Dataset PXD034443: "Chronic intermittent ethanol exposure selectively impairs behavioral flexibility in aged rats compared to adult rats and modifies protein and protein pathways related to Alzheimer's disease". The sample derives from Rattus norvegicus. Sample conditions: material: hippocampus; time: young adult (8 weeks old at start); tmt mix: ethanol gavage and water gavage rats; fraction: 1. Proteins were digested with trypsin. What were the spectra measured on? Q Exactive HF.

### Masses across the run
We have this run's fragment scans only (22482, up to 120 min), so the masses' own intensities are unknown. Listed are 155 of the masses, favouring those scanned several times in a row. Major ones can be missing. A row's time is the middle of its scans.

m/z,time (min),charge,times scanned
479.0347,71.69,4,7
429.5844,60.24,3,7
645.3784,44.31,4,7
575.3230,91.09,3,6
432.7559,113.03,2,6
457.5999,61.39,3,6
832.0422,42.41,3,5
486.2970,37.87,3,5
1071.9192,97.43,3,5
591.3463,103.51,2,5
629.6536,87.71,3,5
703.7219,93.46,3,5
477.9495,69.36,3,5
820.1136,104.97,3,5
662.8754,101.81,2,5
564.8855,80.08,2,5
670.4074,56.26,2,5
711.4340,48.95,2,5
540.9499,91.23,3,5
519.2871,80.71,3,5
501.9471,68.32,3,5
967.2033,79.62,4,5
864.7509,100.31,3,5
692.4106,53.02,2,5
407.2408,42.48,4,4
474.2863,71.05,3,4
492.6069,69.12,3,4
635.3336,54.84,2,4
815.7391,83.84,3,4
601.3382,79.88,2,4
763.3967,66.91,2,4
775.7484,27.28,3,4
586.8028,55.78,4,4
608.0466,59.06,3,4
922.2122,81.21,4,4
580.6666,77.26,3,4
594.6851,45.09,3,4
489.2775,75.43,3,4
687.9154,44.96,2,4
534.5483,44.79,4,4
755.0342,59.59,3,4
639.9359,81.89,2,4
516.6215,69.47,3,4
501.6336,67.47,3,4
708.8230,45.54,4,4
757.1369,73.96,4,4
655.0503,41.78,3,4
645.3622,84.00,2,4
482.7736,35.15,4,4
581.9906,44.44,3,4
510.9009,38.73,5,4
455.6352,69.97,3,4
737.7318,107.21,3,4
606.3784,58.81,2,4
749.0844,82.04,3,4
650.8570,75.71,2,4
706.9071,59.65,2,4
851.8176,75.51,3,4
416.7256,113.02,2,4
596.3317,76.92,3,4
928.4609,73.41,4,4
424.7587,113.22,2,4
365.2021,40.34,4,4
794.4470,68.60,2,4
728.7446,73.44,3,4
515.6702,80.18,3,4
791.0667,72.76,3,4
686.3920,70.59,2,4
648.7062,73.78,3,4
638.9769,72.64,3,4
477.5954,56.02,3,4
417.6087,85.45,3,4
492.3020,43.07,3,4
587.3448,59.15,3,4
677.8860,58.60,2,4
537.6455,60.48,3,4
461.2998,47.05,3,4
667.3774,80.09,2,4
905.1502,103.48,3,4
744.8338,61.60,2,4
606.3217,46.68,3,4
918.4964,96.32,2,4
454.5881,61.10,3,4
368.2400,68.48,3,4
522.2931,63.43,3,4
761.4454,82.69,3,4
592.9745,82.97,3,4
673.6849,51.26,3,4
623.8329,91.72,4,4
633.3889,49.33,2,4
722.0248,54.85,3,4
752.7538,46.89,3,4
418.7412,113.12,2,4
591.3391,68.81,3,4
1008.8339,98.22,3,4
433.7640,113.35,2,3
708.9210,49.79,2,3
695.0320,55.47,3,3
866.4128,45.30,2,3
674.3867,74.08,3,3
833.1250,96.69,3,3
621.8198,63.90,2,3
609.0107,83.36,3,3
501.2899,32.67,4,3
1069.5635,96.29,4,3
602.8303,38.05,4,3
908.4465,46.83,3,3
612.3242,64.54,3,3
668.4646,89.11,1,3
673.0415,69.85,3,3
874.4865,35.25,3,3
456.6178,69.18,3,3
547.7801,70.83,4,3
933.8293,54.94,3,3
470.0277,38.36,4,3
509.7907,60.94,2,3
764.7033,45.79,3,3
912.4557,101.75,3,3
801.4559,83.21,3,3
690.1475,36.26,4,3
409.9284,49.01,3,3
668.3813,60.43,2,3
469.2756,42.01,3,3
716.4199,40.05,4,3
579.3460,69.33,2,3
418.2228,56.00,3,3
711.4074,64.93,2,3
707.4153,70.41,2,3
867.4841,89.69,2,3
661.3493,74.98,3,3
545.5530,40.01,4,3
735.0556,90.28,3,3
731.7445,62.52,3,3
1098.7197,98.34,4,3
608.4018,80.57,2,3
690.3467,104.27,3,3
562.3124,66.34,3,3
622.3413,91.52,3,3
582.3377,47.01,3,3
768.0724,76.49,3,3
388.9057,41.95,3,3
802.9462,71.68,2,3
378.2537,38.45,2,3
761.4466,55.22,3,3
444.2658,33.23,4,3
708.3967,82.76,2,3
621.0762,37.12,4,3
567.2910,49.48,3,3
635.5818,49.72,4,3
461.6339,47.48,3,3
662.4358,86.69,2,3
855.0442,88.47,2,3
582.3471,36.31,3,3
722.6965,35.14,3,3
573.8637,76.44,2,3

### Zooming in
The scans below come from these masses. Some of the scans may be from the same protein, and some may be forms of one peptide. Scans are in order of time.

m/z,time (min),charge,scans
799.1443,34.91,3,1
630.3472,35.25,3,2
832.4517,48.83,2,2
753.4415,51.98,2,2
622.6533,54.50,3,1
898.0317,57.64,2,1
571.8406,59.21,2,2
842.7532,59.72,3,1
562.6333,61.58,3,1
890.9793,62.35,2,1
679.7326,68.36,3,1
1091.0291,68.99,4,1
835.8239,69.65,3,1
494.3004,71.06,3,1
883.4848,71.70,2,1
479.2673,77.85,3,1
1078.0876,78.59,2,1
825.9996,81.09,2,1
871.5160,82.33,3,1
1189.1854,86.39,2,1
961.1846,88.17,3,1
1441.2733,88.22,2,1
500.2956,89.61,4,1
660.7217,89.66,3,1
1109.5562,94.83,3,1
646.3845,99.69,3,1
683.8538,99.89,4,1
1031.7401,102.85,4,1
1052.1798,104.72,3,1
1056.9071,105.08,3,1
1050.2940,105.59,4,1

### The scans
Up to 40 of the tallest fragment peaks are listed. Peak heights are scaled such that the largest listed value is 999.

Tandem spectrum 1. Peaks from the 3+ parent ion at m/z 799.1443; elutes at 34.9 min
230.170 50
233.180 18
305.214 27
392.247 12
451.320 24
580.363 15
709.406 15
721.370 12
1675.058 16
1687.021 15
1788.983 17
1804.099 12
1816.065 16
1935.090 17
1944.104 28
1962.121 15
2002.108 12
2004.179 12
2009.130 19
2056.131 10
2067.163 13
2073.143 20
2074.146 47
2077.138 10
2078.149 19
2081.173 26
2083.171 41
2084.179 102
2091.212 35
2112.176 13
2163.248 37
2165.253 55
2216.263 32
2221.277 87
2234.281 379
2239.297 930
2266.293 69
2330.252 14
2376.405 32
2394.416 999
ID: (+304.21)-SAEETK(+304.21)K(+304.21)EEK(+304.21) (prob. 90%)
What each peak is: 305.214 -> intact tag, 392.247 -> b1, 451.320 -> y1, 580.363 -> y2, 709.406 -> y3, 721.370 -> b4, 1675.058 -> y6, 1687.021 -> b7, 1804.099 -> y7, 1816.065 -> b8, 2004.179 -> y9

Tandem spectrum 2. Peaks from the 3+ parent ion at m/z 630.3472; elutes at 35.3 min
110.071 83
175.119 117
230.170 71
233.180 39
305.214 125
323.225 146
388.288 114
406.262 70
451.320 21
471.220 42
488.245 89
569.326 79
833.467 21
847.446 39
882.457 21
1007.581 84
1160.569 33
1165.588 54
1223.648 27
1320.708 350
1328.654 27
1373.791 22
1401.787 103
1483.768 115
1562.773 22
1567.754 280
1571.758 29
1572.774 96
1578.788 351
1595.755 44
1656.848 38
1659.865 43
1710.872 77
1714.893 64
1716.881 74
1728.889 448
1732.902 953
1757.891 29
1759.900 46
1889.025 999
ID: (+304.21)-TYPSESK(+304.21)PSER (prob. 99%)
What each peak is: 175.119 -> y1, 305.214 -> intact tag, 406.262 -> b1, 471.220 -> y4-NH3, 488.245 -> y4, 569.326 -> b2, 833.467 -> int PSESK(+304.21), 882.457 -> b5, 1007.581 -> y6, 1223.648 -> y8, 1320.708 -> y9, 1373.791 -> a7, 1401.787 -> b7, 1483.768 -> y10, 1889.025 -> precursor

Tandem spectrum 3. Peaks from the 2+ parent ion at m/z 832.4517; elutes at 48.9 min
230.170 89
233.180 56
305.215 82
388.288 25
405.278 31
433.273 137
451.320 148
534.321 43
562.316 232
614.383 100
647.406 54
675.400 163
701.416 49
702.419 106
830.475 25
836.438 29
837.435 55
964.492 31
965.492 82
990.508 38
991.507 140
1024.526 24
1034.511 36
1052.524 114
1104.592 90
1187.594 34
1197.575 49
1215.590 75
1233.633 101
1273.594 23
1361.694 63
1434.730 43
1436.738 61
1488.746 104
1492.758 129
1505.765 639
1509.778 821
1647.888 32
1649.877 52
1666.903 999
ID: (+304.21)-QEIC(+57.02)QSYK(+304.21) (prob. 99%)
What each peak is: 305.215 -> intact tag, 405.278 -> a1, 433.273 -> b1, 451.320 -> y1, 534.321 -> a2, 562.316 -> b2, 614.383 -> y2, 647.406 -> a3, 675.400 -> b3, 701.416 -> y3

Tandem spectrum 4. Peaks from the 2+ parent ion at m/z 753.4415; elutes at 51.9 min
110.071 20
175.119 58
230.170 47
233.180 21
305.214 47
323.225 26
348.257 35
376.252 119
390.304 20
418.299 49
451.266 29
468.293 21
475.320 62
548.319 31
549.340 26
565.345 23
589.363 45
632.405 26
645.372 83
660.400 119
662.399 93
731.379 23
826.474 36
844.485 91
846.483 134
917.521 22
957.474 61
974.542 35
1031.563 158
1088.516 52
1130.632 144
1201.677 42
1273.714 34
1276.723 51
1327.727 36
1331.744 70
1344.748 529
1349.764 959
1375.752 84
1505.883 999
ID: (+304.21)-AVGGAPSPPPPVR (prob. 99%)
What each peak is: 175.119 -> y1, 305.214 -> intact tag, 348.257 -> a1, 376.252 -> b1, 451.266 -> y4-NH3, 468.293 -> y4, 475.320 -> b2, 548.319 -> y5-NH3, 565.345 -> y5, 589.363 -> b4, 632.405 -> a5, 645.372 -> y6-NH3, 660.400 -> b5, 662.399 -> y6, 826.474 -> b7-H2O, 844.485 -> b7, 846.483 -> y8, 917.521 -> y9, 974.542 -> y10, 1031.563 -> y11, 1130.632 -> y12, 1505.883 -> precursor

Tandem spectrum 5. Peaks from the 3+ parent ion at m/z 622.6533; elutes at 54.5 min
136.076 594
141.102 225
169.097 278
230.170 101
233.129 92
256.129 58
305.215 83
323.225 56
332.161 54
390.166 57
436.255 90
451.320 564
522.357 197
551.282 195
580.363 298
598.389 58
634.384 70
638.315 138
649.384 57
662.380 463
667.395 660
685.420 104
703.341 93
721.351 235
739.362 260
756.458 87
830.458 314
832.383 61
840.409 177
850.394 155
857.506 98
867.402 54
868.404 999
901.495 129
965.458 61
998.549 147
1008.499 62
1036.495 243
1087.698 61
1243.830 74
ID: (+304.21)-MDSTEPAYSEK(+304.21) (prob. 99%)
What each peak is: 136.076 -> immonium Y, 141.102 -> int PA-CO, 169.097 -> int PA, 305.215 -> intact tag, 332.161 -> int PAY, 436.255 -> b1, 451.320 -> y1, 551.282 -> b2, 580.363 -> y2, 638.315 -> b3, 649.384 -> y3-H2O, 667.395 -> y3, 721.351 -> b4-H2O, 739.362 -> b4, 830.458 -> y4, 840.409 -> a5, 850.394 -> b5-H2O, 868.404 -> b5, 901.495 -> y5, 965.458 -> b6, 998.549 -> y6, 1008.499 -> a7, 1036.495 -> b7

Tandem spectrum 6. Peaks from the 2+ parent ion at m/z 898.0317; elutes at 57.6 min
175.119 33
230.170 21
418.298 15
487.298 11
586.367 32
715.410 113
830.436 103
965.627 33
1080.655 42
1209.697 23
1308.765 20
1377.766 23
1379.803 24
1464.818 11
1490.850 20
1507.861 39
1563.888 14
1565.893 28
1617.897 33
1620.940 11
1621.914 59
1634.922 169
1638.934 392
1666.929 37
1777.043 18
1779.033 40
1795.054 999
ID: (+304.21)-LK(+304.21)DDEVAQLR (prob. 99%)
What each peak is: 175.119 -> y1, 418.298 -> b1, 487.298 -> y4, 586.367 -> y5, 715.410 -> y6, 830.436 -> y7, 965.627 -> b3, 1080.655 -> b4, 1209.697 -> b5, 1308.765 -> b6, 1377.766 -> y9, 1379.803 -> b7, 1507.861 -> b8, 1620.940 -> b9, 1795.054 -> precursor

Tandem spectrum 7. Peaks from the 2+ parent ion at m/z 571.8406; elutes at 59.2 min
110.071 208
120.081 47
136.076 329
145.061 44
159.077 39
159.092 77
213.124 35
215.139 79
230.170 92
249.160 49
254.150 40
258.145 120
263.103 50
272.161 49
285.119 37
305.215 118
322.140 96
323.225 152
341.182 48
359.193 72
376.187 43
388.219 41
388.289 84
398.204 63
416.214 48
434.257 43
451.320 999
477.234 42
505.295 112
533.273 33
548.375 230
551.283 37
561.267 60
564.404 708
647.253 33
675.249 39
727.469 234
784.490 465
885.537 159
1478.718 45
ID: SGLTGYIK(+304.21) (prob. 99%)
What each peak is: 136.076 -> immonium Y, 145.061 -> b2, 159.077 -> int TG, 215.139 -> int LT, 254.150 -> int GLT-H2O, 258.145 -> b3, 272.161 -> int GLT, 305.215 -> intact tag, 322.140 -> int TGY, 341.182 -> b4-H2O, 359.193 -> b4, 388.219 -> a5, 398.204 -> b5-H2O, 416.214 -> b5, 451.320 -> y1, 561.267 -> b6-H2O, 564.404 -> y2, 727.469 -> y3, 784.490 -> y4, 885.537 -> y5

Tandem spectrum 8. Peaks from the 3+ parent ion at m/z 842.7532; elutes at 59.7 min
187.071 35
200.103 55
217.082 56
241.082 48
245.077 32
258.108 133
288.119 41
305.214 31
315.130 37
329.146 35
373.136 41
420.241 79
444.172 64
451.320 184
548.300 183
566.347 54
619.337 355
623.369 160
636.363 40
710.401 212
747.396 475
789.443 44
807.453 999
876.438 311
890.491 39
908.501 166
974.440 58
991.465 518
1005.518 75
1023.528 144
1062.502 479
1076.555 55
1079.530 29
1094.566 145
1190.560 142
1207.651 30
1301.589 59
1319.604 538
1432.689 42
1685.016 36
ID: (+304.21)-DQAQEDAQEIADTPSGDK(+304.21) (prob. 99%)
What each peak is: 187.071 -> int DA, 200.103 -> int QA, 217.082 -> int DT, 245.077 -> int ED, 258.108 -> int QE, 288.119 -> int ADT, 305.214 -> intact tag, 315.130 -> int DAQ, 329.146 -> int AQE, 373.136 -> int QED, 420.241 -> b1, 444.172 -> int AQED, 451.320 -> y1, 548.300 -> b2, 566.347 -> y2, 619.337 -> b3, 623.369 -> y3, 710.401 -> y4, 747.396 -> b4, 789.443 -> y5-H2O, 807.453 -> y5, 876.438 -> b5, 890.491 -> y6-H2O, 908.501 -> y6, 974.440 -> b6-NH3, 991.465 -> b6, 1005.518 -> y7-H2O, 1023.528 -> y7, 1062.502 -> b7, 1076.555 -> y8-H2O, 1094.566 -> y8, 1190.560 -> b8, 1207.651 -> y9, 1301.589 -> b9-H2O, 1319.604 -> b9, 1432.689 -> b10

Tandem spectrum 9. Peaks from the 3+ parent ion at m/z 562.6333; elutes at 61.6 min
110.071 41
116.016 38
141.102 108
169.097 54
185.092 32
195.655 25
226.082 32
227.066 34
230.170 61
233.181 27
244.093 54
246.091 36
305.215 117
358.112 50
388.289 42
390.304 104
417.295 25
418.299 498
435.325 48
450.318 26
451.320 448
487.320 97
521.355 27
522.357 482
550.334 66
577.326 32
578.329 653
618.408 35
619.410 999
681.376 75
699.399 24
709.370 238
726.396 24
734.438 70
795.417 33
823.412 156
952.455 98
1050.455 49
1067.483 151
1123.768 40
ID: (+304.21)-IC(+57.02)MNEDPAK(+304.21) (prob. 99%)
What each peak is: 141.102 -> int PA-CO, 169.097 -> int PA, 226.082 -> int NE-H2O, 244.093 -> int NE, 246.091 -> int MN, 305.215 -> intact tag, 390.304 -> a1, 418.299 -> b1, 451.320 -> y1, 522.357 -> y2, 550.334 -> a2, 578.329 -> b2, 619.410 -> y3, 681.376 -> a3, 709.370 -> b3, 734.438 -> y4, 795.417 -> a4, 823.412 -> b4, 952.455 -> b5, 1050.455 -> b6-NH3, 1067.483 -> b6

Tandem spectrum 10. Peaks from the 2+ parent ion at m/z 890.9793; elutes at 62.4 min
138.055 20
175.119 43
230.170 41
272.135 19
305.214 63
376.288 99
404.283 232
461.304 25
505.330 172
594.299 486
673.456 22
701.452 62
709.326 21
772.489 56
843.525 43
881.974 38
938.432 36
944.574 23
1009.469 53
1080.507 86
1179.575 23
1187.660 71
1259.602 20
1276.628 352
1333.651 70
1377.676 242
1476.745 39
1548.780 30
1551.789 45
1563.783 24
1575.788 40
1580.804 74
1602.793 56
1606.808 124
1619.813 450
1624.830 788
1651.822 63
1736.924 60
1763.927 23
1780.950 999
ID: (+304.21)-VTPVAATQDGFTNR (prob. 99%)
What each peak is: 175.119 -> y1, 272.135 -> y2-NH3, 305.214 -> intact tag, 376.288 -> a1, 404.283 -> b1, 505.330 -> b2, 594.299 -> y5, 673.456 -> a4, 701.452 -> b4, 709.326 -> y6, 772.489 -> b5, 843.525 -> b6, 881.974 -> precursor-H2O 2+, 938.432 -> y8, 944.574 -> b7, 1009.469 -> y9, 1080.507 -> y10, 1179.575 -> y11, 1187.660 -> b9, 1259.602 -> y12-NH3, 1276.628 -> y12, 1377.676 -> y13, 1780.950 -> precursor

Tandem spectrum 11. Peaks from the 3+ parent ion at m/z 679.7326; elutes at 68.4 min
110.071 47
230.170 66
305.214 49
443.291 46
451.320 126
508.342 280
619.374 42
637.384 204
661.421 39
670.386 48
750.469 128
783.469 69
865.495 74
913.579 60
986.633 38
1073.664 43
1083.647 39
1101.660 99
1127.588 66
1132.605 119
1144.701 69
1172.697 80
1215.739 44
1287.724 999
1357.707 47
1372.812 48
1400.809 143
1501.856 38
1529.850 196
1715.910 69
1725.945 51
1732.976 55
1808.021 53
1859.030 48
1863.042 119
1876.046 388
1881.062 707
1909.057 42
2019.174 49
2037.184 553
ID: (+304.21)-RPELLTSADLEGK(+304.21) (prob. 99%)
What each peak is: 305.214 -> intact tag, 451.320 -> y1, 508.342 -> y2, 619.374 -> y3-H2O, 637.384 -> y3, 670.386 -> b3-NH3, 750.469 -> y4, 783.469 -> b4-NH3, 865.495 -> y5, 913.579 -> b5, 1073.664 -> a7, 1083.647 -> b7-H2O, 1101.660 -> b7, 1144.701 -> a8, 1172.697 -> b8, 1287.724 -> b9, 1372.812 -> a10, 1400.809 -> b10, 1501.856 -> a11, 1529.850 -> b11, 2037.184 -> precursor

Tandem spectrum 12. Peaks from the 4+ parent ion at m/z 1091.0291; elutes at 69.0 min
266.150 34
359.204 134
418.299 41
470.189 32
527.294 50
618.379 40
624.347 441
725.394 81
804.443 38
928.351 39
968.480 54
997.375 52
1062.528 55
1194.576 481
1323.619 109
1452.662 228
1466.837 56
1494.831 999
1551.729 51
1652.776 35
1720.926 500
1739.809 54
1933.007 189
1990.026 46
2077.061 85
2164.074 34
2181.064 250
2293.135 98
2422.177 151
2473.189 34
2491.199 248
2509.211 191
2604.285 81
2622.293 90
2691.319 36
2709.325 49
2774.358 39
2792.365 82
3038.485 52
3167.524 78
ID: (+304.21)-LAEGEEEK(+304.21)PEPDGSSEESISTVEEPENETPPAPSR (prob. 99%)
What each peak is: 266.150 -> int PPA, 359.204 -> y3, 418.299 -> b1, 470.189 -> int EPEN, 527.294 -> y5, 618.379 -> b3, 624.347 -> y6, 725.394 -> y7, 804.443 -> b5, 968.480 -> y9, 1062.528 -> b7, 1194.576 -> y11, 1323.619 -> y12, 1452.662 -> y13, 1466.837 -> a8, 1494.831 -> b8, 1551.729 -> y14, 1652.776 -> y15, 1720.926 -> b10, 1739.809 -> y16, 1933.007 -> b12, 1990.026 -> b13, 2077.061 -> b14, 2164.074 -> b15, 2181.064 -> precursor 2+, 2293.135 -> b16, 2422.177 -> b17, 2491.199 -> b18-H2O, 2509.211 -> b18, 2604.285 -> b19-H2O, 2622.293 -> b19, 2691.319 -> b20-H2O, 2709.325 -> b20, 2792.365 -> b21-H2O, 3038.485 -> b23, 3167.524 -> b24

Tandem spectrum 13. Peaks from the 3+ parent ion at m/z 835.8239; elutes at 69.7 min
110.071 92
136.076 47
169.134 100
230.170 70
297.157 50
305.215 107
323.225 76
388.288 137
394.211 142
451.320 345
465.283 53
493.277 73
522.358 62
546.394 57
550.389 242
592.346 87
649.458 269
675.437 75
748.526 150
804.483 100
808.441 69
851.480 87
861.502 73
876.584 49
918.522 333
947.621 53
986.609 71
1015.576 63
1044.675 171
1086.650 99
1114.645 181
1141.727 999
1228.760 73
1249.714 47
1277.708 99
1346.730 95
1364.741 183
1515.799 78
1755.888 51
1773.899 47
ID: K(+304.21)LEEGGPVYSPPAQVVVK(+304.21) (prob. 98%)
What each peak is: 136.076 -> immonium Y, 297.157 -> int PAQ, 305.215 -> intact tag, 394.211 -> int PPAQ, 451.320 -> y1, 493.277 -> int PPAQV, 546.394 -> b2, 550.389 -> y2, 592.346 -> int PPAQVV, 649.458 -> y3, 675.437 -> b3, 748.526 -> y4, 804.483 -> b4, 861.502 -> b5, 876.584 -> y5, 918.522 -> b6, 947.621 -> y6, 1015.576 -> b7, 1044.675 -> y7, 1086.650 -> a8, 1114.645 -> b8, 1141.727 -> y8, 1228.760 -> y9, 1249.714 -> a9, 1277.708 -> b9, 1346.730 -> b10-H2O, 1364.741 -> b10

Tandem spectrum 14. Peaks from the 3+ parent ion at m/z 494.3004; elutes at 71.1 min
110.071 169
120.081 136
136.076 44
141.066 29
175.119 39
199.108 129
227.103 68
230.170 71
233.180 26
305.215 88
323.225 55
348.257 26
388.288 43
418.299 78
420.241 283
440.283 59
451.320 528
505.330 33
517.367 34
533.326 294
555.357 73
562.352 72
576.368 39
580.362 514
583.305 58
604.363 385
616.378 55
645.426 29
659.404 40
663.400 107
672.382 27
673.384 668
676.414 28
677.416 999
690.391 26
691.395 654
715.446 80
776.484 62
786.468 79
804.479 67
ID: (+304.21)-DLASLPEK(+304.21) (prob. 99%)
What each peak is: 199.108 -> int PE-CO, 227.103 -> int PE, 305.215 -> intact tag, 420.241 -> b1, 451.320 -> y1, 505.330 -> a2, 533.326 -> b2, 562.352 -> y2-H2O, 576.368 -> a3, 580.362 -> y2, 604.363 -> b3, 659.404 -> y3-H2O, 663.400 -> a4, 673.384 -> b4-H2O, 677.416 -> y3, 691.395 -> b4, 776.484 -> a5, 786.468 -> b5-H2O, 804.479 -> b5

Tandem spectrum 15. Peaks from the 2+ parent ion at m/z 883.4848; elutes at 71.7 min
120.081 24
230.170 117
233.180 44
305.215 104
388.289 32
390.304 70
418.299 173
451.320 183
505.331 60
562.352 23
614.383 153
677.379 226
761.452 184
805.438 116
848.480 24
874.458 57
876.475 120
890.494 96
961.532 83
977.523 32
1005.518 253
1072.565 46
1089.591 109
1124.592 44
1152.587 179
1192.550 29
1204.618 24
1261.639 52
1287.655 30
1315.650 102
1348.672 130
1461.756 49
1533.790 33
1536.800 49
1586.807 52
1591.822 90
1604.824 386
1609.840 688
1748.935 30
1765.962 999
ID: (+304.21)-LSGDQAEFYK(+304.21) (prob. 99%)
What each peak is: 120.081 -> immonium F, 305.215 -> intact tag, 390.304 -> a1, 418.299 -> b1, 451.320 -> y1, 505.331 -> b2, 562.352 -> b3, 614.383 -> y2, 677.379 -> b4, 761.452 -> y3, 805.438 -> b5, 848.480 -> a6, 876.475 -> b6, 890.494 -> y4, 961.532 -> y5, 977.523 -> a7, 1005.518 -> b7, 1072.565 -> y6-NH3, 1089.591 -> y6, 1124.592 -> a8, 1152.587 -> b8, 1204.618 -> y7, 1261.639 -> y8, 1287.655 -> a9, 1315.650 -> b9, 1348.672 -> y9, 1765.962 -> precursor

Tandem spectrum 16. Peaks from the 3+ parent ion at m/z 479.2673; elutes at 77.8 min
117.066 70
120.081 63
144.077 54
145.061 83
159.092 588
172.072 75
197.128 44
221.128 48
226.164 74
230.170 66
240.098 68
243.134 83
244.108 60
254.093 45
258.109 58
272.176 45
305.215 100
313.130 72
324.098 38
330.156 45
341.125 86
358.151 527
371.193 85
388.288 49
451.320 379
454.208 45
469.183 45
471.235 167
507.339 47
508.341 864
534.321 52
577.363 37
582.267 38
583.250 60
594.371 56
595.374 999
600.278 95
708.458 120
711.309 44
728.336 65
ID: NGWLEQISGK(+304.21) (prob. 99%)
What each peak is: 117.066 -> int SG-CO, 144.077 -> a2, 145.061 -> int SG, 159.092 -> immonium W, 172.072 -> b2, 226.164 -> y1 2+, 240.098 -> int EQ-H2O, 243.134 -> int LE, 244.108 -> int GW, 258.109 -> int EQ, 305.215 -> intact tag, 330.156 -> a3, 341.125 -> b3-NH3, 358.151 -> b3, 371.193 -> int LEQ, 451.320 -> y1, 454.208 -> b4-NH3, 471.235 -> b4, 508.341 -> y2, 577.363 -> y3-H2O, 582.267 -> b5-H2O, 583.250 -> b5-NH3, 595.374 -> y3, 600.278 -> b5, 708.458 -> y4, 711.309 -> b6-NH3, 728.336 -> b6

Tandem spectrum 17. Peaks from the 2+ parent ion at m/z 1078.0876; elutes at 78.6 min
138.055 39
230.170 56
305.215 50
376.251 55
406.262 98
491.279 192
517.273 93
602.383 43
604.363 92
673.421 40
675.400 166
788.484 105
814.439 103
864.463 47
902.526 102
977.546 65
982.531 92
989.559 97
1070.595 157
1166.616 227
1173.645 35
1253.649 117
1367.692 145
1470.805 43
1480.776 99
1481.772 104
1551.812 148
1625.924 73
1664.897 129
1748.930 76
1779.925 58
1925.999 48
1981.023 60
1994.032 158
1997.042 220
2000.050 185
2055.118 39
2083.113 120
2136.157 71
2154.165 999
ID: (+304.21)-ADIALNSPSPAPSLPSASR (prob. 99%)
What each peak is: 305.215 -> intact tag, 376.251 -> b1, 491.279 -> b2, 517.273 -> y5, 604.363 -> b3, 675.400 -> b4, 788.484 -> b5, 814.439 -> y8, 902.526 -> b6, 982.531 -> y10, 989.559 -> b7, 1166.616 -> y12, 1173.645 -> b9, 1253.649 -> y13, 1367.692 -> y14, 1480.776 -> y15, 1481.772 -> y15 iso1, 1551.812 -> y16, 1664.897 -> y17, 1779.925 -> y18

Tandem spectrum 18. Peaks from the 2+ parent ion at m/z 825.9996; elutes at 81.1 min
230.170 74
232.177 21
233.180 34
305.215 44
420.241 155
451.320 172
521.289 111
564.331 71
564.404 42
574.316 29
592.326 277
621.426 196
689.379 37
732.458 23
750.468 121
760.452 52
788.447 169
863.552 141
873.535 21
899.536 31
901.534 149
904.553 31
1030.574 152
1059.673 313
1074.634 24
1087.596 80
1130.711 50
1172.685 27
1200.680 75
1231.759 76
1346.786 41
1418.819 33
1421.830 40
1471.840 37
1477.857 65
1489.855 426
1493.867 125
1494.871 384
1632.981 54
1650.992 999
ID: (+304.21)-DTAPVLEGLK(+304.21) (prob. 99%)
What each peak is: 305.215 -> intact tag, 420.241 -> b1, 451.320 -> y1, 521.289 -> b2, 564.331 -> a3, 564.404 -> y2, 574.316 -> b3-H2O, 592.326 -> b3, 621.426 -> y3, 689.379 -> b4, 732.458 -> y4-H2O, 750.468 -> y4, 760.452 -> a5, 788.447 -> b5, 863.552 -> y5, 873.535 -> a6, 901.534 -> b6, 1030.574 -> b7, 1059.673 -> y7, 1087.596 -> b8, 1130.711 -> y8, 1172.685 -> a9, 1200.680 -> b9, 1231.759 -> y9, 1650.992 -> precursor

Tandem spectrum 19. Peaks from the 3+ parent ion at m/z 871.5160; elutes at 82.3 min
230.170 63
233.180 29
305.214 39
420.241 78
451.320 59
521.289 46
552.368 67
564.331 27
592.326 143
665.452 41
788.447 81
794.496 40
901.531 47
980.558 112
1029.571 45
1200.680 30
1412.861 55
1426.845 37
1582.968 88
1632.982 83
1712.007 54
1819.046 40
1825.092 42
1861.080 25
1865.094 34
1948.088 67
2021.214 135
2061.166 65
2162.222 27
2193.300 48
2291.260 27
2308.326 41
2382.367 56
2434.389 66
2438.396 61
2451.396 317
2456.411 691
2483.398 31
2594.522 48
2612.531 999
Against scan 18, the neutral mass is about 961.54 Da heavier. Recurring here: that scan's b1, b2, b3, b5, b6, b9 and y1. Shifted by that mass: scan 18's y3 to 1582.968 (y9 here), y4 to 1712.007 (y10 here), y5 to 1825.092 (y11 here), y7 to 2021.214 (y13 here), y9 to 2193.300 (y15 here).
ID: (+304.21)-DTAPVLEGLK(+304.21)GEEITK(+304.21) (prob. 99%)
What each peak is: 305.214 -> intact tag, 420.241 -> b1, 451.320 -> y1, 521.289 -> b2, 552.368 -> y2, 564.331 -> a3, 592.326 -> b3, 665.452 -> y3, 788.447 -> b5, 794.496 -> y4, 901.531 -> b6, 980.558 -> y6, 1200.680 -> b9, 1412.861 -> y7, 1582.968 -> y9, 1632.982 -> b10, 1712.007 -> y10, 1819.046 -> b12, 1825.092 -> y11, 1948.088 -> b13, 2021.214 -> y13, 2061.166 -> b14, 2162.222 -> b15, 2193.300 -> y15, 2612.531 -> precursor

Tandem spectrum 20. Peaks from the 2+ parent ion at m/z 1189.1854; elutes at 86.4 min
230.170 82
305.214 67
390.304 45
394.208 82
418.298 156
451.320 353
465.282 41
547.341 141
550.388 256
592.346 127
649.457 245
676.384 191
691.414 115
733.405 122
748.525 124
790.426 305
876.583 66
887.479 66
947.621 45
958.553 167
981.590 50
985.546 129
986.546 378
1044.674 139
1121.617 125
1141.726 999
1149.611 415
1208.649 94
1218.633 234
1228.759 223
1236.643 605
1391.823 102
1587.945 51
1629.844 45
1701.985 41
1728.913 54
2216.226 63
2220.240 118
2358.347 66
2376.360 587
Against scan 13, the neutral mass is about 128.09 Da lighter. Shared peaks include scan 13's y2, y3, y4, y5, y6, y7, y8 and y9. Moved by the same mass: that scan's b2 to 418.298 (b1 here), b3 to 547.341 (b2 here), b4 to 676.384 (b3 here), b5 to 733.405 (b4 here), b6 to 790.426 (b5 here).
ID: (+304.21)-LEEGGPVYSPPAQVVVK(+304.21) (prob. 99%)
What each peak is: 305.214 -> intact tag, 390.304 -> a1, 394.208 -> int PPAQ, 418.298 -> b1, 451.320 -> y1, 547.341 -> b2, 550.388 -> y2, 592.346 -> int PPAQVV, 649.457 -> y3, 676.384 -> b3, 733.405 -> b4, 748.525 -> y4, 790.426 -> b5, 876.583 -> y5, 887.479 -> b6, 947.621 -> y6, 958.553 -> a7, 986.546 -> b7, 1044.674 -> y7, 1121.617 -> a8, 1141.726 -> y8, 1149.611 -> b8, 1208.649 -> a9, 1218.633 -> b9-H2O, 1228.759 -> y9, 1236.643 -> b9, 1391.823 -> y10, 1587.945 -> y12, 1629.844 -> b13, 1701.985 -> y14, 1728.913 -> b14

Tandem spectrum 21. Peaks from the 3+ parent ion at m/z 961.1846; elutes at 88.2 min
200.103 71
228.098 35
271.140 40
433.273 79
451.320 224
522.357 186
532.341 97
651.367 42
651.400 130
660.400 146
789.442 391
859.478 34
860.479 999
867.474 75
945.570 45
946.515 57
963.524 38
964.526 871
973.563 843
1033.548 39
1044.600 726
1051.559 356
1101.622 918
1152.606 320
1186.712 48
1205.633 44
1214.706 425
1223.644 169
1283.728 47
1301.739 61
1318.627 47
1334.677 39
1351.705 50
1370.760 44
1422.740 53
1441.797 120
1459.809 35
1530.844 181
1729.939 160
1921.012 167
ID: (+304.21)-QVQEAIAGISSAAQATSPTDEAK(+304.21) (prob. 99%)
What each peak is: 200.103 -> int AQ, 271.140 -> int AAQ, 433.273 -> b1, 451.320 -> y1, 522.357 -> y2, 532.341 -> b2, 651.400 -> y3, 660.400 -> b3, 789.442 -> b4, 860.479 -> b5, 867.474 -> y5, 945.570 -> a6, 946.515 -> y6-H2O, 964.526 -> y6, 973.563 -> b6, 1033.548 -> y7-H2O, 1044.600 -> b7, 1051.559 -> y7, 1101.622 -> b8, 1152.606 -> y8, 1186.712 -> a9, 1205.633 -> y9-H2O, 1214.706 -> b9, 1223.644 -> y9, 1283.728 -> b10-H2O, 1301.739 -> b10, 1334.677 -> y10-NH3, 1351.705 -> y10, 1370.760 -> b11-H2O, 1422.740 -> y11, 1441.797 -> b12-H2O, 1459.809 -> b12, 1530.844 -> b13, 1729.939 -> b15

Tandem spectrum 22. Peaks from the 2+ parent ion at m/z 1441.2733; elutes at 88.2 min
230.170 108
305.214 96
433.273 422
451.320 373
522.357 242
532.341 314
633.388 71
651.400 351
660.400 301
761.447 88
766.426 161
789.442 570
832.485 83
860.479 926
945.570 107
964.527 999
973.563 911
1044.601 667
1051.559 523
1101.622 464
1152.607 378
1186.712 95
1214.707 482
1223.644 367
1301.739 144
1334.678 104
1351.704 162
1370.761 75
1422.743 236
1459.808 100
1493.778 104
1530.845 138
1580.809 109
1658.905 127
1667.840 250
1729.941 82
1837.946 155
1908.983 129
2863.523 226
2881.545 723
Same neutral mass as scan 21, at another charge and at about the same time. The peaks in common include that scan's y2, y3, y6, y7, y8, y9, y10 and y11.
ID: (+304.21)-QVQEAIAGISSAAQATSPTDEAK(+304.21) (prob. 99%)
What each peak is: 305.214 -> intact tag, 433.273 -> b1, 451.320 -> y1, 522.357 -> y2, 532.341 -> b2, 633.388 -> y3-H2O, 651.400 -> y3, 660.400 -> b3, 761.447 -> a4, 766.426 -> y4, 789.442 -> b4, 832.485 -> a5, 860.479 -> b5, 945.570 -> a6, 964.527 -> y6, 973.563 -> b6, 1044.601 -> b7, 1051.559 -> y7, 1101.622 -> b8, 1152.607 -> y8, 1186.712 -> a9, 1214.707 -> b9, 1223.644 -> y9, 1301.739 -> b10, 1334.678 -> y10-NH3, 1351.704 -> y10, 1370.761 -> b11-H2O, 1422.743 -> y11, 1459.808 -> b12, 1493.778 -> y12, 1530.845 -> b13, 1580.809 -> y13, 1658.905 -> b14, 1667.840 -> y14, 1729.941 -> b15, 1837.946 -> y16, 1908.983 -> y17, 2881.545 -> precursor

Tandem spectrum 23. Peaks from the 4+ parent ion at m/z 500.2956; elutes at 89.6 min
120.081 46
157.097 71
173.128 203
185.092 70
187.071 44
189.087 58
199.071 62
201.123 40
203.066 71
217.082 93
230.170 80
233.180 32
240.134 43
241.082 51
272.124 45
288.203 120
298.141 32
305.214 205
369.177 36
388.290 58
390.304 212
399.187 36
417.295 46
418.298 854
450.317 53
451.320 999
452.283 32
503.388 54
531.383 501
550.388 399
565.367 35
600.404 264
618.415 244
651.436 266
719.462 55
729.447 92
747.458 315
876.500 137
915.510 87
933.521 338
ID: (+304.21)-LISEEGVDSLTVK(+304.21) (prob. 99%)
What each peak is: 157.097 -> int GV, 173.128 -> int IS-CO, 187.071 -> int EG, 189.087 -> int SE-CO, 199.071 -> int SE-H2O, 201.123 -> int IS, 203.066 -> int DS, 217.082 -> int SE, 272.124 -> int GVD, 305.214 -> intact tag, 390.304 -> a1, 418.298 -> b1, 451.320 -> y1, 503.388 -> a2, 531.383 -> b2, 550.388 -> y2, 600.404 -> b3-H2O, 618.415 -> b3, 651.436 -> y3, 719.462 -> a4, 729.447 -> b4-H2O, 747.458 -> b4, 876.500 -> b5, 915.510 -> b6-H2O, 933.521 -> b6

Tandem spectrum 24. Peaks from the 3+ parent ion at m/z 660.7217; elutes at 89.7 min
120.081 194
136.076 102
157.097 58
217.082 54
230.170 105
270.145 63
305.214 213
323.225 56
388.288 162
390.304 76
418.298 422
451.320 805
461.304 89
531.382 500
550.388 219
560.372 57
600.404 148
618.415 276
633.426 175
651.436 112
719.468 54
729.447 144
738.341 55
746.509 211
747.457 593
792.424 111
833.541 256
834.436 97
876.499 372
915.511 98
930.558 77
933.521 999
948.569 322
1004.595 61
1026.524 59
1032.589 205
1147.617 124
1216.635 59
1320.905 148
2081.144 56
Compared with scan 23, the neutral mass is about 18.01 Da lighter. Shared peaks include scan 23's b1, b2, b3, b4, b5, b6, y1 and y2. Moved by the same mass: that scan's y3 to 633.426.
ID: (+304.21)-LISEEGVDSLT(-18.01)VK(+304.21) (prob. 70%); (+304.21)-LISEEGVDS(-18.01)LTVK(+304.21) (prob. 15%)
What each peak is (first sequence): 157.097 -> int GV, 217.082 -> int SE, 305.214 -> intact tag, 390.304 -> a1, 418.298 -> b1, 451.320 -> y1, 531.382 -> b2, 550.388 -> y2, 600.404 -> b3-H2O, 618.415 -> b3, 633.426 -> y3, 729.447 -> b4-H2O, 746.509 -> y4, 747.457 -> b4, 833.541 -> y5, 876.499 -> b5, 915.511 -> b6-H2O, 930.558 -> y6-H2O, 933.521 -> b6, 948.569 -> y6, 1004.595 -> a7, 1032.589 -> b7, 1147.617 -> b8, 1216.635 -> b9-H2O

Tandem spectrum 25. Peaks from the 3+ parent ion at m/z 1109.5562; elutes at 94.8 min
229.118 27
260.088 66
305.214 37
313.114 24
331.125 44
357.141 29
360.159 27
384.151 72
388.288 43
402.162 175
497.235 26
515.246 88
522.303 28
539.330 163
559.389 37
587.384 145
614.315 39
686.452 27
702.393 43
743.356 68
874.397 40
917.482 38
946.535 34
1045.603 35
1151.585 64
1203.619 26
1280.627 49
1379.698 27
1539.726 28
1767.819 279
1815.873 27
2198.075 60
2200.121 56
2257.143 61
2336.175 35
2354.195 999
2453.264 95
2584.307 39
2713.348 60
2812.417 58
ID: SGDAAIVEMVPGK(+304.21)PMC(+57.02)VESFSQYPPLGR (prob. 99%)
What each peak is: 229.118 -> int VE, 260.088 -> b3, 305.214 -> intact tag, 313.114 -> b4-H2O, 331.125 -> b4, 360.159 -> int VEM, 384.151 -> b5-H2O, 402.162 -> b5, 497.235 -> b6-H2O, 515.246 -> b6, 522.303 -> y5-NH3, 539.330 -> y5, 587.384 -> int PGK(+304.21), 614.315 -> b7, 686.452 -> int VPGK(+304.21), 702.393 -> y6, 743.356 -> b8, 874.397 -> b9, 917.482 -> y8, 1151.585 -> y10, 1280.627 -> y11, 1379.698 -> y12, 1539.726 -> y13, 1767.819 -> y15, 2200.121 -> y16, 2257.143 -> y17, 2336.175 -> y18-H2O, 2354.195 -> y18, 2453.264 -> y19, 2584.307 -> y20, 2713.348 -> y21, 2812.417 -> y22

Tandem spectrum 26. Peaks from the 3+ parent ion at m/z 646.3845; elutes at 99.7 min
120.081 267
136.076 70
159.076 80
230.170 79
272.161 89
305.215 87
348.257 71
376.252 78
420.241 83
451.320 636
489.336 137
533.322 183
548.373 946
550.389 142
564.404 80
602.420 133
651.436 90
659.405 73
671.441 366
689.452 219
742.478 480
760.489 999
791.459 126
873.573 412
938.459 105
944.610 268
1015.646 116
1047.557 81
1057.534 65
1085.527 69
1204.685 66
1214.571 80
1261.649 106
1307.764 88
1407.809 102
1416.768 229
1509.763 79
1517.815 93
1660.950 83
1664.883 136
ID: (+304.21)-AILSAIAAMNEPK(+304.21) (prob. 99%)
What each peak is: 159.076 -> int SA, 272.161 -> int LSA, 305.215 -> intact tag, 348.257 -> a1, 376.252 -> b1, 451.320 -> y1, 489.336 -> b2, 548.373 -> y2, 602.420 -> b3, 659.405 -> y3-H2O, 671.441 -> b4-H2O, 689.452 -> b4, 742.478 -> b5-H2O, 760.489 -> b5, 791.459 -> y4, 873.573 -> b6, 944.610 -> b7, 1015.646 -> b8

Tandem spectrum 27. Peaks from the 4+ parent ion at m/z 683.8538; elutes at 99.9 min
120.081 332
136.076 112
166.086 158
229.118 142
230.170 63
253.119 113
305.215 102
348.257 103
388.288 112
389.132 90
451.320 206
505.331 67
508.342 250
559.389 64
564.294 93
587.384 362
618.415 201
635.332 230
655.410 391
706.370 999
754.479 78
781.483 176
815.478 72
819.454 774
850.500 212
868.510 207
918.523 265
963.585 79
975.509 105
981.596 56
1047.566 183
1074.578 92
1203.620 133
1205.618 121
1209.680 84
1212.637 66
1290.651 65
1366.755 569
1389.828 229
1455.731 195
ID: (+304.21)-SGDAAIVEMVPGK(+304.21)PMC(+57.02)VESF (prob. 90%)
What each peak is: 120.081 -> immonium F, 166.086 -> y1, 229.118 -> int VE, 253.119 -> y2, 305.215 -> intact tag, 389.132 -> int PMC(+57.02), 564.294 -> b3, 587.384 -> int PGK(+304.21), 635.332 -> b4, 706.370 -> b5, 815.478 -> int PGK(+304.21)PM, 819.454 -> b6, 918.523 -> b7, 975.509 -> int PGK(+304.21)PMC(+57.02), 1047.566 -> b8, 1455.731 -> y10

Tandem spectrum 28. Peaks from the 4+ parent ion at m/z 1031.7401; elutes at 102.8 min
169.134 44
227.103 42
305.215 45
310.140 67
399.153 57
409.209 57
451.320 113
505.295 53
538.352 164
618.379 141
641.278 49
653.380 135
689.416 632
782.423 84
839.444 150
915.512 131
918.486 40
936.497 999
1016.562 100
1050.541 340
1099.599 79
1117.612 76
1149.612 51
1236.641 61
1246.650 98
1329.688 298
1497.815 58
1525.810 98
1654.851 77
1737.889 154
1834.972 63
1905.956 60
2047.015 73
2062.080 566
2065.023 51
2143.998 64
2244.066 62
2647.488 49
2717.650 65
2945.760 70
ID: (+304.21)-AELAPETTET(+79.97)PVET(+79.97)PETVQATDLSVNPGEDSK(+304.21) (prob. 65%); (+304.21)-AELAPETTET(+79.97)PVETPET(+79.97)VQATDLSVNPGEDSK(+304.21) (prob. 15%); (+304.21)-AELAPETTET(+79.97)PVETPETVQAT(+79.97)DLSVNPGEDSK(+304.21) (prob. 15%)
What each peak is (first sequence): 227.103 -> int PE, 305.215 -> intact tag, 399.153 -> int PGED, 451.320 -> y1, 505.295 -> b2, 538.352 -> y2, 618.379 -> b3, 653.380 -> y3, 689.416 -> b4, 782.423 -> y4, 839.444 -> y5, 915.512 -> b6, 918.486 -> y6-H2O, 936.497 -> y6, 1016.562 -> b7, 1050.541 -> y7, 1099.599 -> b8-H2O, 1117.612 -> b8, 1149.612 -> y8, 1236.641 -> y9, 1246.650 -> b9, 1329.688 -> b10-H3PO4, 1525.810 -> b12-H3PO4, 1654.851 -> b13-H3PO4

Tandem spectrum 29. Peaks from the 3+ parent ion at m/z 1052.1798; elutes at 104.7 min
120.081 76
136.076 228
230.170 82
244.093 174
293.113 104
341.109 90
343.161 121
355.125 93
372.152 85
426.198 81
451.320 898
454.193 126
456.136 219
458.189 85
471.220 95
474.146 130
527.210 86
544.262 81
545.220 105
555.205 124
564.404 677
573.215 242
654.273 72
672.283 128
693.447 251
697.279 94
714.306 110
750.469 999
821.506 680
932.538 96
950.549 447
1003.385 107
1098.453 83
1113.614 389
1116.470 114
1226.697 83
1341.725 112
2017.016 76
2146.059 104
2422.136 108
ID: ENDDVVSEDLVQQDVQDLYEAGELK(+304.21) (prob. 99%)
What each peak is: 136.076 -> immonium Y, 244.093 -> b2, 293.113 -> int YE, 341.109 -> b3-H2O, 343.161 -> int QDV, 372.152 -> int QQD, 451.320 -> y1, 456.136 -> b4-H2O, 458.189 -> int DVQD, 471.220 -> int VQQD, 474.146 -> b4, 545.220 -> a5, 555.205 -> b5-H2O, 564.404 -> y2, 573.215 -> b5, 654.273 -> b6-H2O, 672.283 -> b6, 693.447 -> y3, 750.469 -> y4, 821.506 -> y5, 932.538 -> y6-H2O, 950.549 -> y6, 1003.385 -> b9, 1098.453 -> b10-H2O, 1113.614 -> y7, 1116.470 -> b10, 1226.697 -> y8, 1341.725 -> y9

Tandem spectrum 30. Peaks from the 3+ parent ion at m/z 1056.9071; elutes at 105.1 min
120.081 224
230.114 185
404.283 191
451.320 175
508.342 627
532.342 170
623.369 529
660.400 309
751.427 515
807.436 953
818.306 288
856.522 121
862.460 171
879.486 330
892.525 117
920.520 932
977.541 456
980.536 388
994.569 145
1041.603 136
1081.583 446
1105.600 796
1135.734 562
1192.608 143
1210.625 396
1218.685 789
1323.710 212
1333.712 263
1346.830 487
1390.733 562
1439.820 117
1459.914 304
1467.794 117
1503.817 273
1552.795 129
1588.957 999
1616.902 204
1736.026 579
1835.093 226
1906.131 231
ID: (+304.21)-VQQM(+15.99)IGQIDGLITQLETTQQN(+0.98)GK(+304.21) (prob. 99%)
What each peak is: 230.114 -> int TQ, 404.283 -> b1, 451.320 -> y1, 508.342 -> y2, 532.342 -> b2, 623.369 -> y3, 660.400 -> b3, 751.427 -> y4, 807.436 -> b4, 856.522 -> b5-CH4SO, 862.460 -> y5-NH3, 879.486 -> y5, 892.525 -> a5, 920.520 -> b5, 977.541 -> b6, 980.536 -> y6, 1041.603 -> b7-CH4SO, 1081.583 -> y7, 1105.600 -> b7, 1192.608 -> y8-H2O, 1210.625 -> y8, 1218.685 -> b8, 1323.710 -> y9, 1333.712 -> b9, 1390.733 -> b10, 1439.820 -> b11-CH4SO, 1503.817 -> b11, 1616.902 -> b12

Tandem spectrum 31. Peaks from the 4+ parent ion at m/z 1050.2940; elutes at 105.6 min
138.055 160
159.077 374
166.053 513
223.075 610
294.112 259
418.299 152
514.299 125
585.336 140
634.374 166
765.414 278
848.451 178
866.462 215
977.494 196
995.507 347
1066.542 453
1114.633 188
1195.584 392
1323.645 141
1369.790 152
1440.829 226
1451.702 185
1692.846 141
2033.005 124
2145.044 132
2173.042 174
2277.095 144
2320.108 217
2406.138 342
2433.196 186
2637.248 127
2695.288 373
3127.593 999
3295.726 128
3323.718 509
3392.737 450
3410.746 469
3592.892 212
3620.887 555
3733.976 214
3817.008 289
ID: no peptide assigned

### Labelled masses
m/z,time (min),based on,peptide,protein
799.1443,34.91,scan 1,(+304.21)-SAEETK(+304.21)K(+304.21)EEK(+304.21),Hp1bp3
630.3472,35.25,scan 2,(+304.21)-TYPSESK(+304.21)PSER,Scg3
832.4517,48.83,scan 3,(+304.21)-QEIC(+57.02)QSYK(+304.21),Anxa6
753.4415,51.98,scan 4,(+304.21)-AVGGAPSPPPPVR,Tbc1d10b
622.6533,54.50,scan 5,(+304.21)-MDSTEPAYSEK(+304.21),Eef1a2
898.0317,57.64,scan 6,(+304.21)-LK(+304.21)DDEVAQLR,Ldhb
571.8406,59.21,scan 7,SGLTGYIK(+304.21),Srp68
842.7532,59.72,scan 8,(+304.21)-DQAQEDAQEIADTPSGDK(+304.21),a variant or close relative of Anxa6
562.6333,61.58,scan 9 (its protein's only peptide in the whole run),(+304.21)-IC(+57.02)MNEDPAK(+304.21),Ilk (rests on one peptide)
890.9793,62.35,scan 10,(+304.21)-VTPVAATQDGFTNR,Scg3
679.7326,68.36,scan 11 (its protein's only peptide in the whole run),(+304.21)-RPELLTSADLEGK(+304.21),Prmt7 (rests on one peptide)
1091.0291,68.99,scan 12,(+304.21)-LAEGEEEK(+304.21)PEPDGSSEESISTVEEPENETPPAPSR,Hp1bp3
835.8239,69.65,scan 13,K(+304.21)LEEGGPVYSPPAQVVVK(+304.21),Letm1
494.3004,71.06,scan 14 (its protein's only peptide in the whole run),(+304.21)-DLASLPEK(+304.21),Fat4 (rests on one peptide)
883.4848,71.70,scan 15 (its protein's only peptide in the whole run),(+304.21)-LSGDQAEFYK(+304.21),Oxa1l (rests on one peptide)
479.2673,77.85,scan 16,NGWLEQISGK(+304.21),Hp1bp3
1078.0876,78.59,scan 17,(+304.21)-ADIALNSPSPAPSLPSASR,Rab11fip5
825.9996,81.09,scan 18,(+304.21)-DTAPVLEGLK(+304.21),Letm1
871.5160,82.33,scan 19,(+304.21)-DTAPVLEGLK(+304.21)GEEITK(+304.21),Letm1
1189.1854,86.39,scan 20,(+304.21)-LEEGGPVYSPPAQVVVK(+304.21),Letm1
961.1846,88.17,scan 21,(+304.21)-QVQEAIAGISSAAQATSPTDEAK(+304.21),Ctnna2
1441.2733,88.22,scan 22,(+304.21)-QVQEAIAGISSAAQATSPTDEAK(+304.21),Ctnna2
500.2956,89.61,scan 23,(+304.21)-LISEEGVDSLTVK(+304.21),Letm1
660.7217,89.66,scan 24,(+304.21)-LISEEGVDSLT(-18.01)VK(+304.21) (site uncertain),Letm1
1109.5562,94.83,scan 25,SGDAAIVEMVPGK(+304.21)PMC(+57.02)VESFSQYPPLGR,Eef1a2
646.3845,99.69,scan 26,(+304.21)-AILSAIAAMNEPK(+304.21),Hp1bp3
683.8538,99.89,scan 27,(+304.21)-SGDAAIVEMVPGK(+304.21)PMC(+57.02)VESF,Eef1a2
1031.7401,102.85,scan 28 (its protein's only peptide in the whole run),(+304.21)-AELAPETTET(+79.97)PVET(+79.97)PETVQATDLSVNPGEDSK(+304.21) (site uncertain),Prrt2 (rests on one peptide)
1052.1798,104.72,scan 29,ENDDVVSEDLVQQDVQDLYEAGELK(+304.21),Anxa6
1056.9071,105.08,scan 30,(+304.21)-VQQM(+15.99)IGQIDGLITQLETTQQN(+0.98)GK(+304.21),Letm1
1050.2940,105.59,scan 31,not assigned,-

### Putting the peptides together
- Scans 1, 12, 16 and 26: 4 peptides of Heterochromatin protein 1-binding protein 3 (Hp1bp3, Q6P747). These scans cover residues 57-91, 110-119, 343-355 and 392-401 of its 553 residues.
- Scans 2 and 10: 2 peptides of Secretogranin-3 (Scg3, F1M7L6). These scans cover residues 60-70 and 233-246 of its 471 residues.
- Scans 3, 8 and 29: 3 peptides of Annexin A6 (Anxa6, P48037) or of its close relatives.
- Scans 5, 25 and 27: 3 peptides of Elongation factor 1-alpha 2 (Eef1a2, P62632). These scans cover residues 155-165 and 396-423 of its 463 residues.
- Scans 13, 18, 19, 20, 23, 24 and 30: 6 peptides of Mitochondrial proton/calcium exchanger protein (Letm1, Q5XIN6). These scans cover residues 132-149, 360-372, 526-541 and 611-633 of its 739 residues.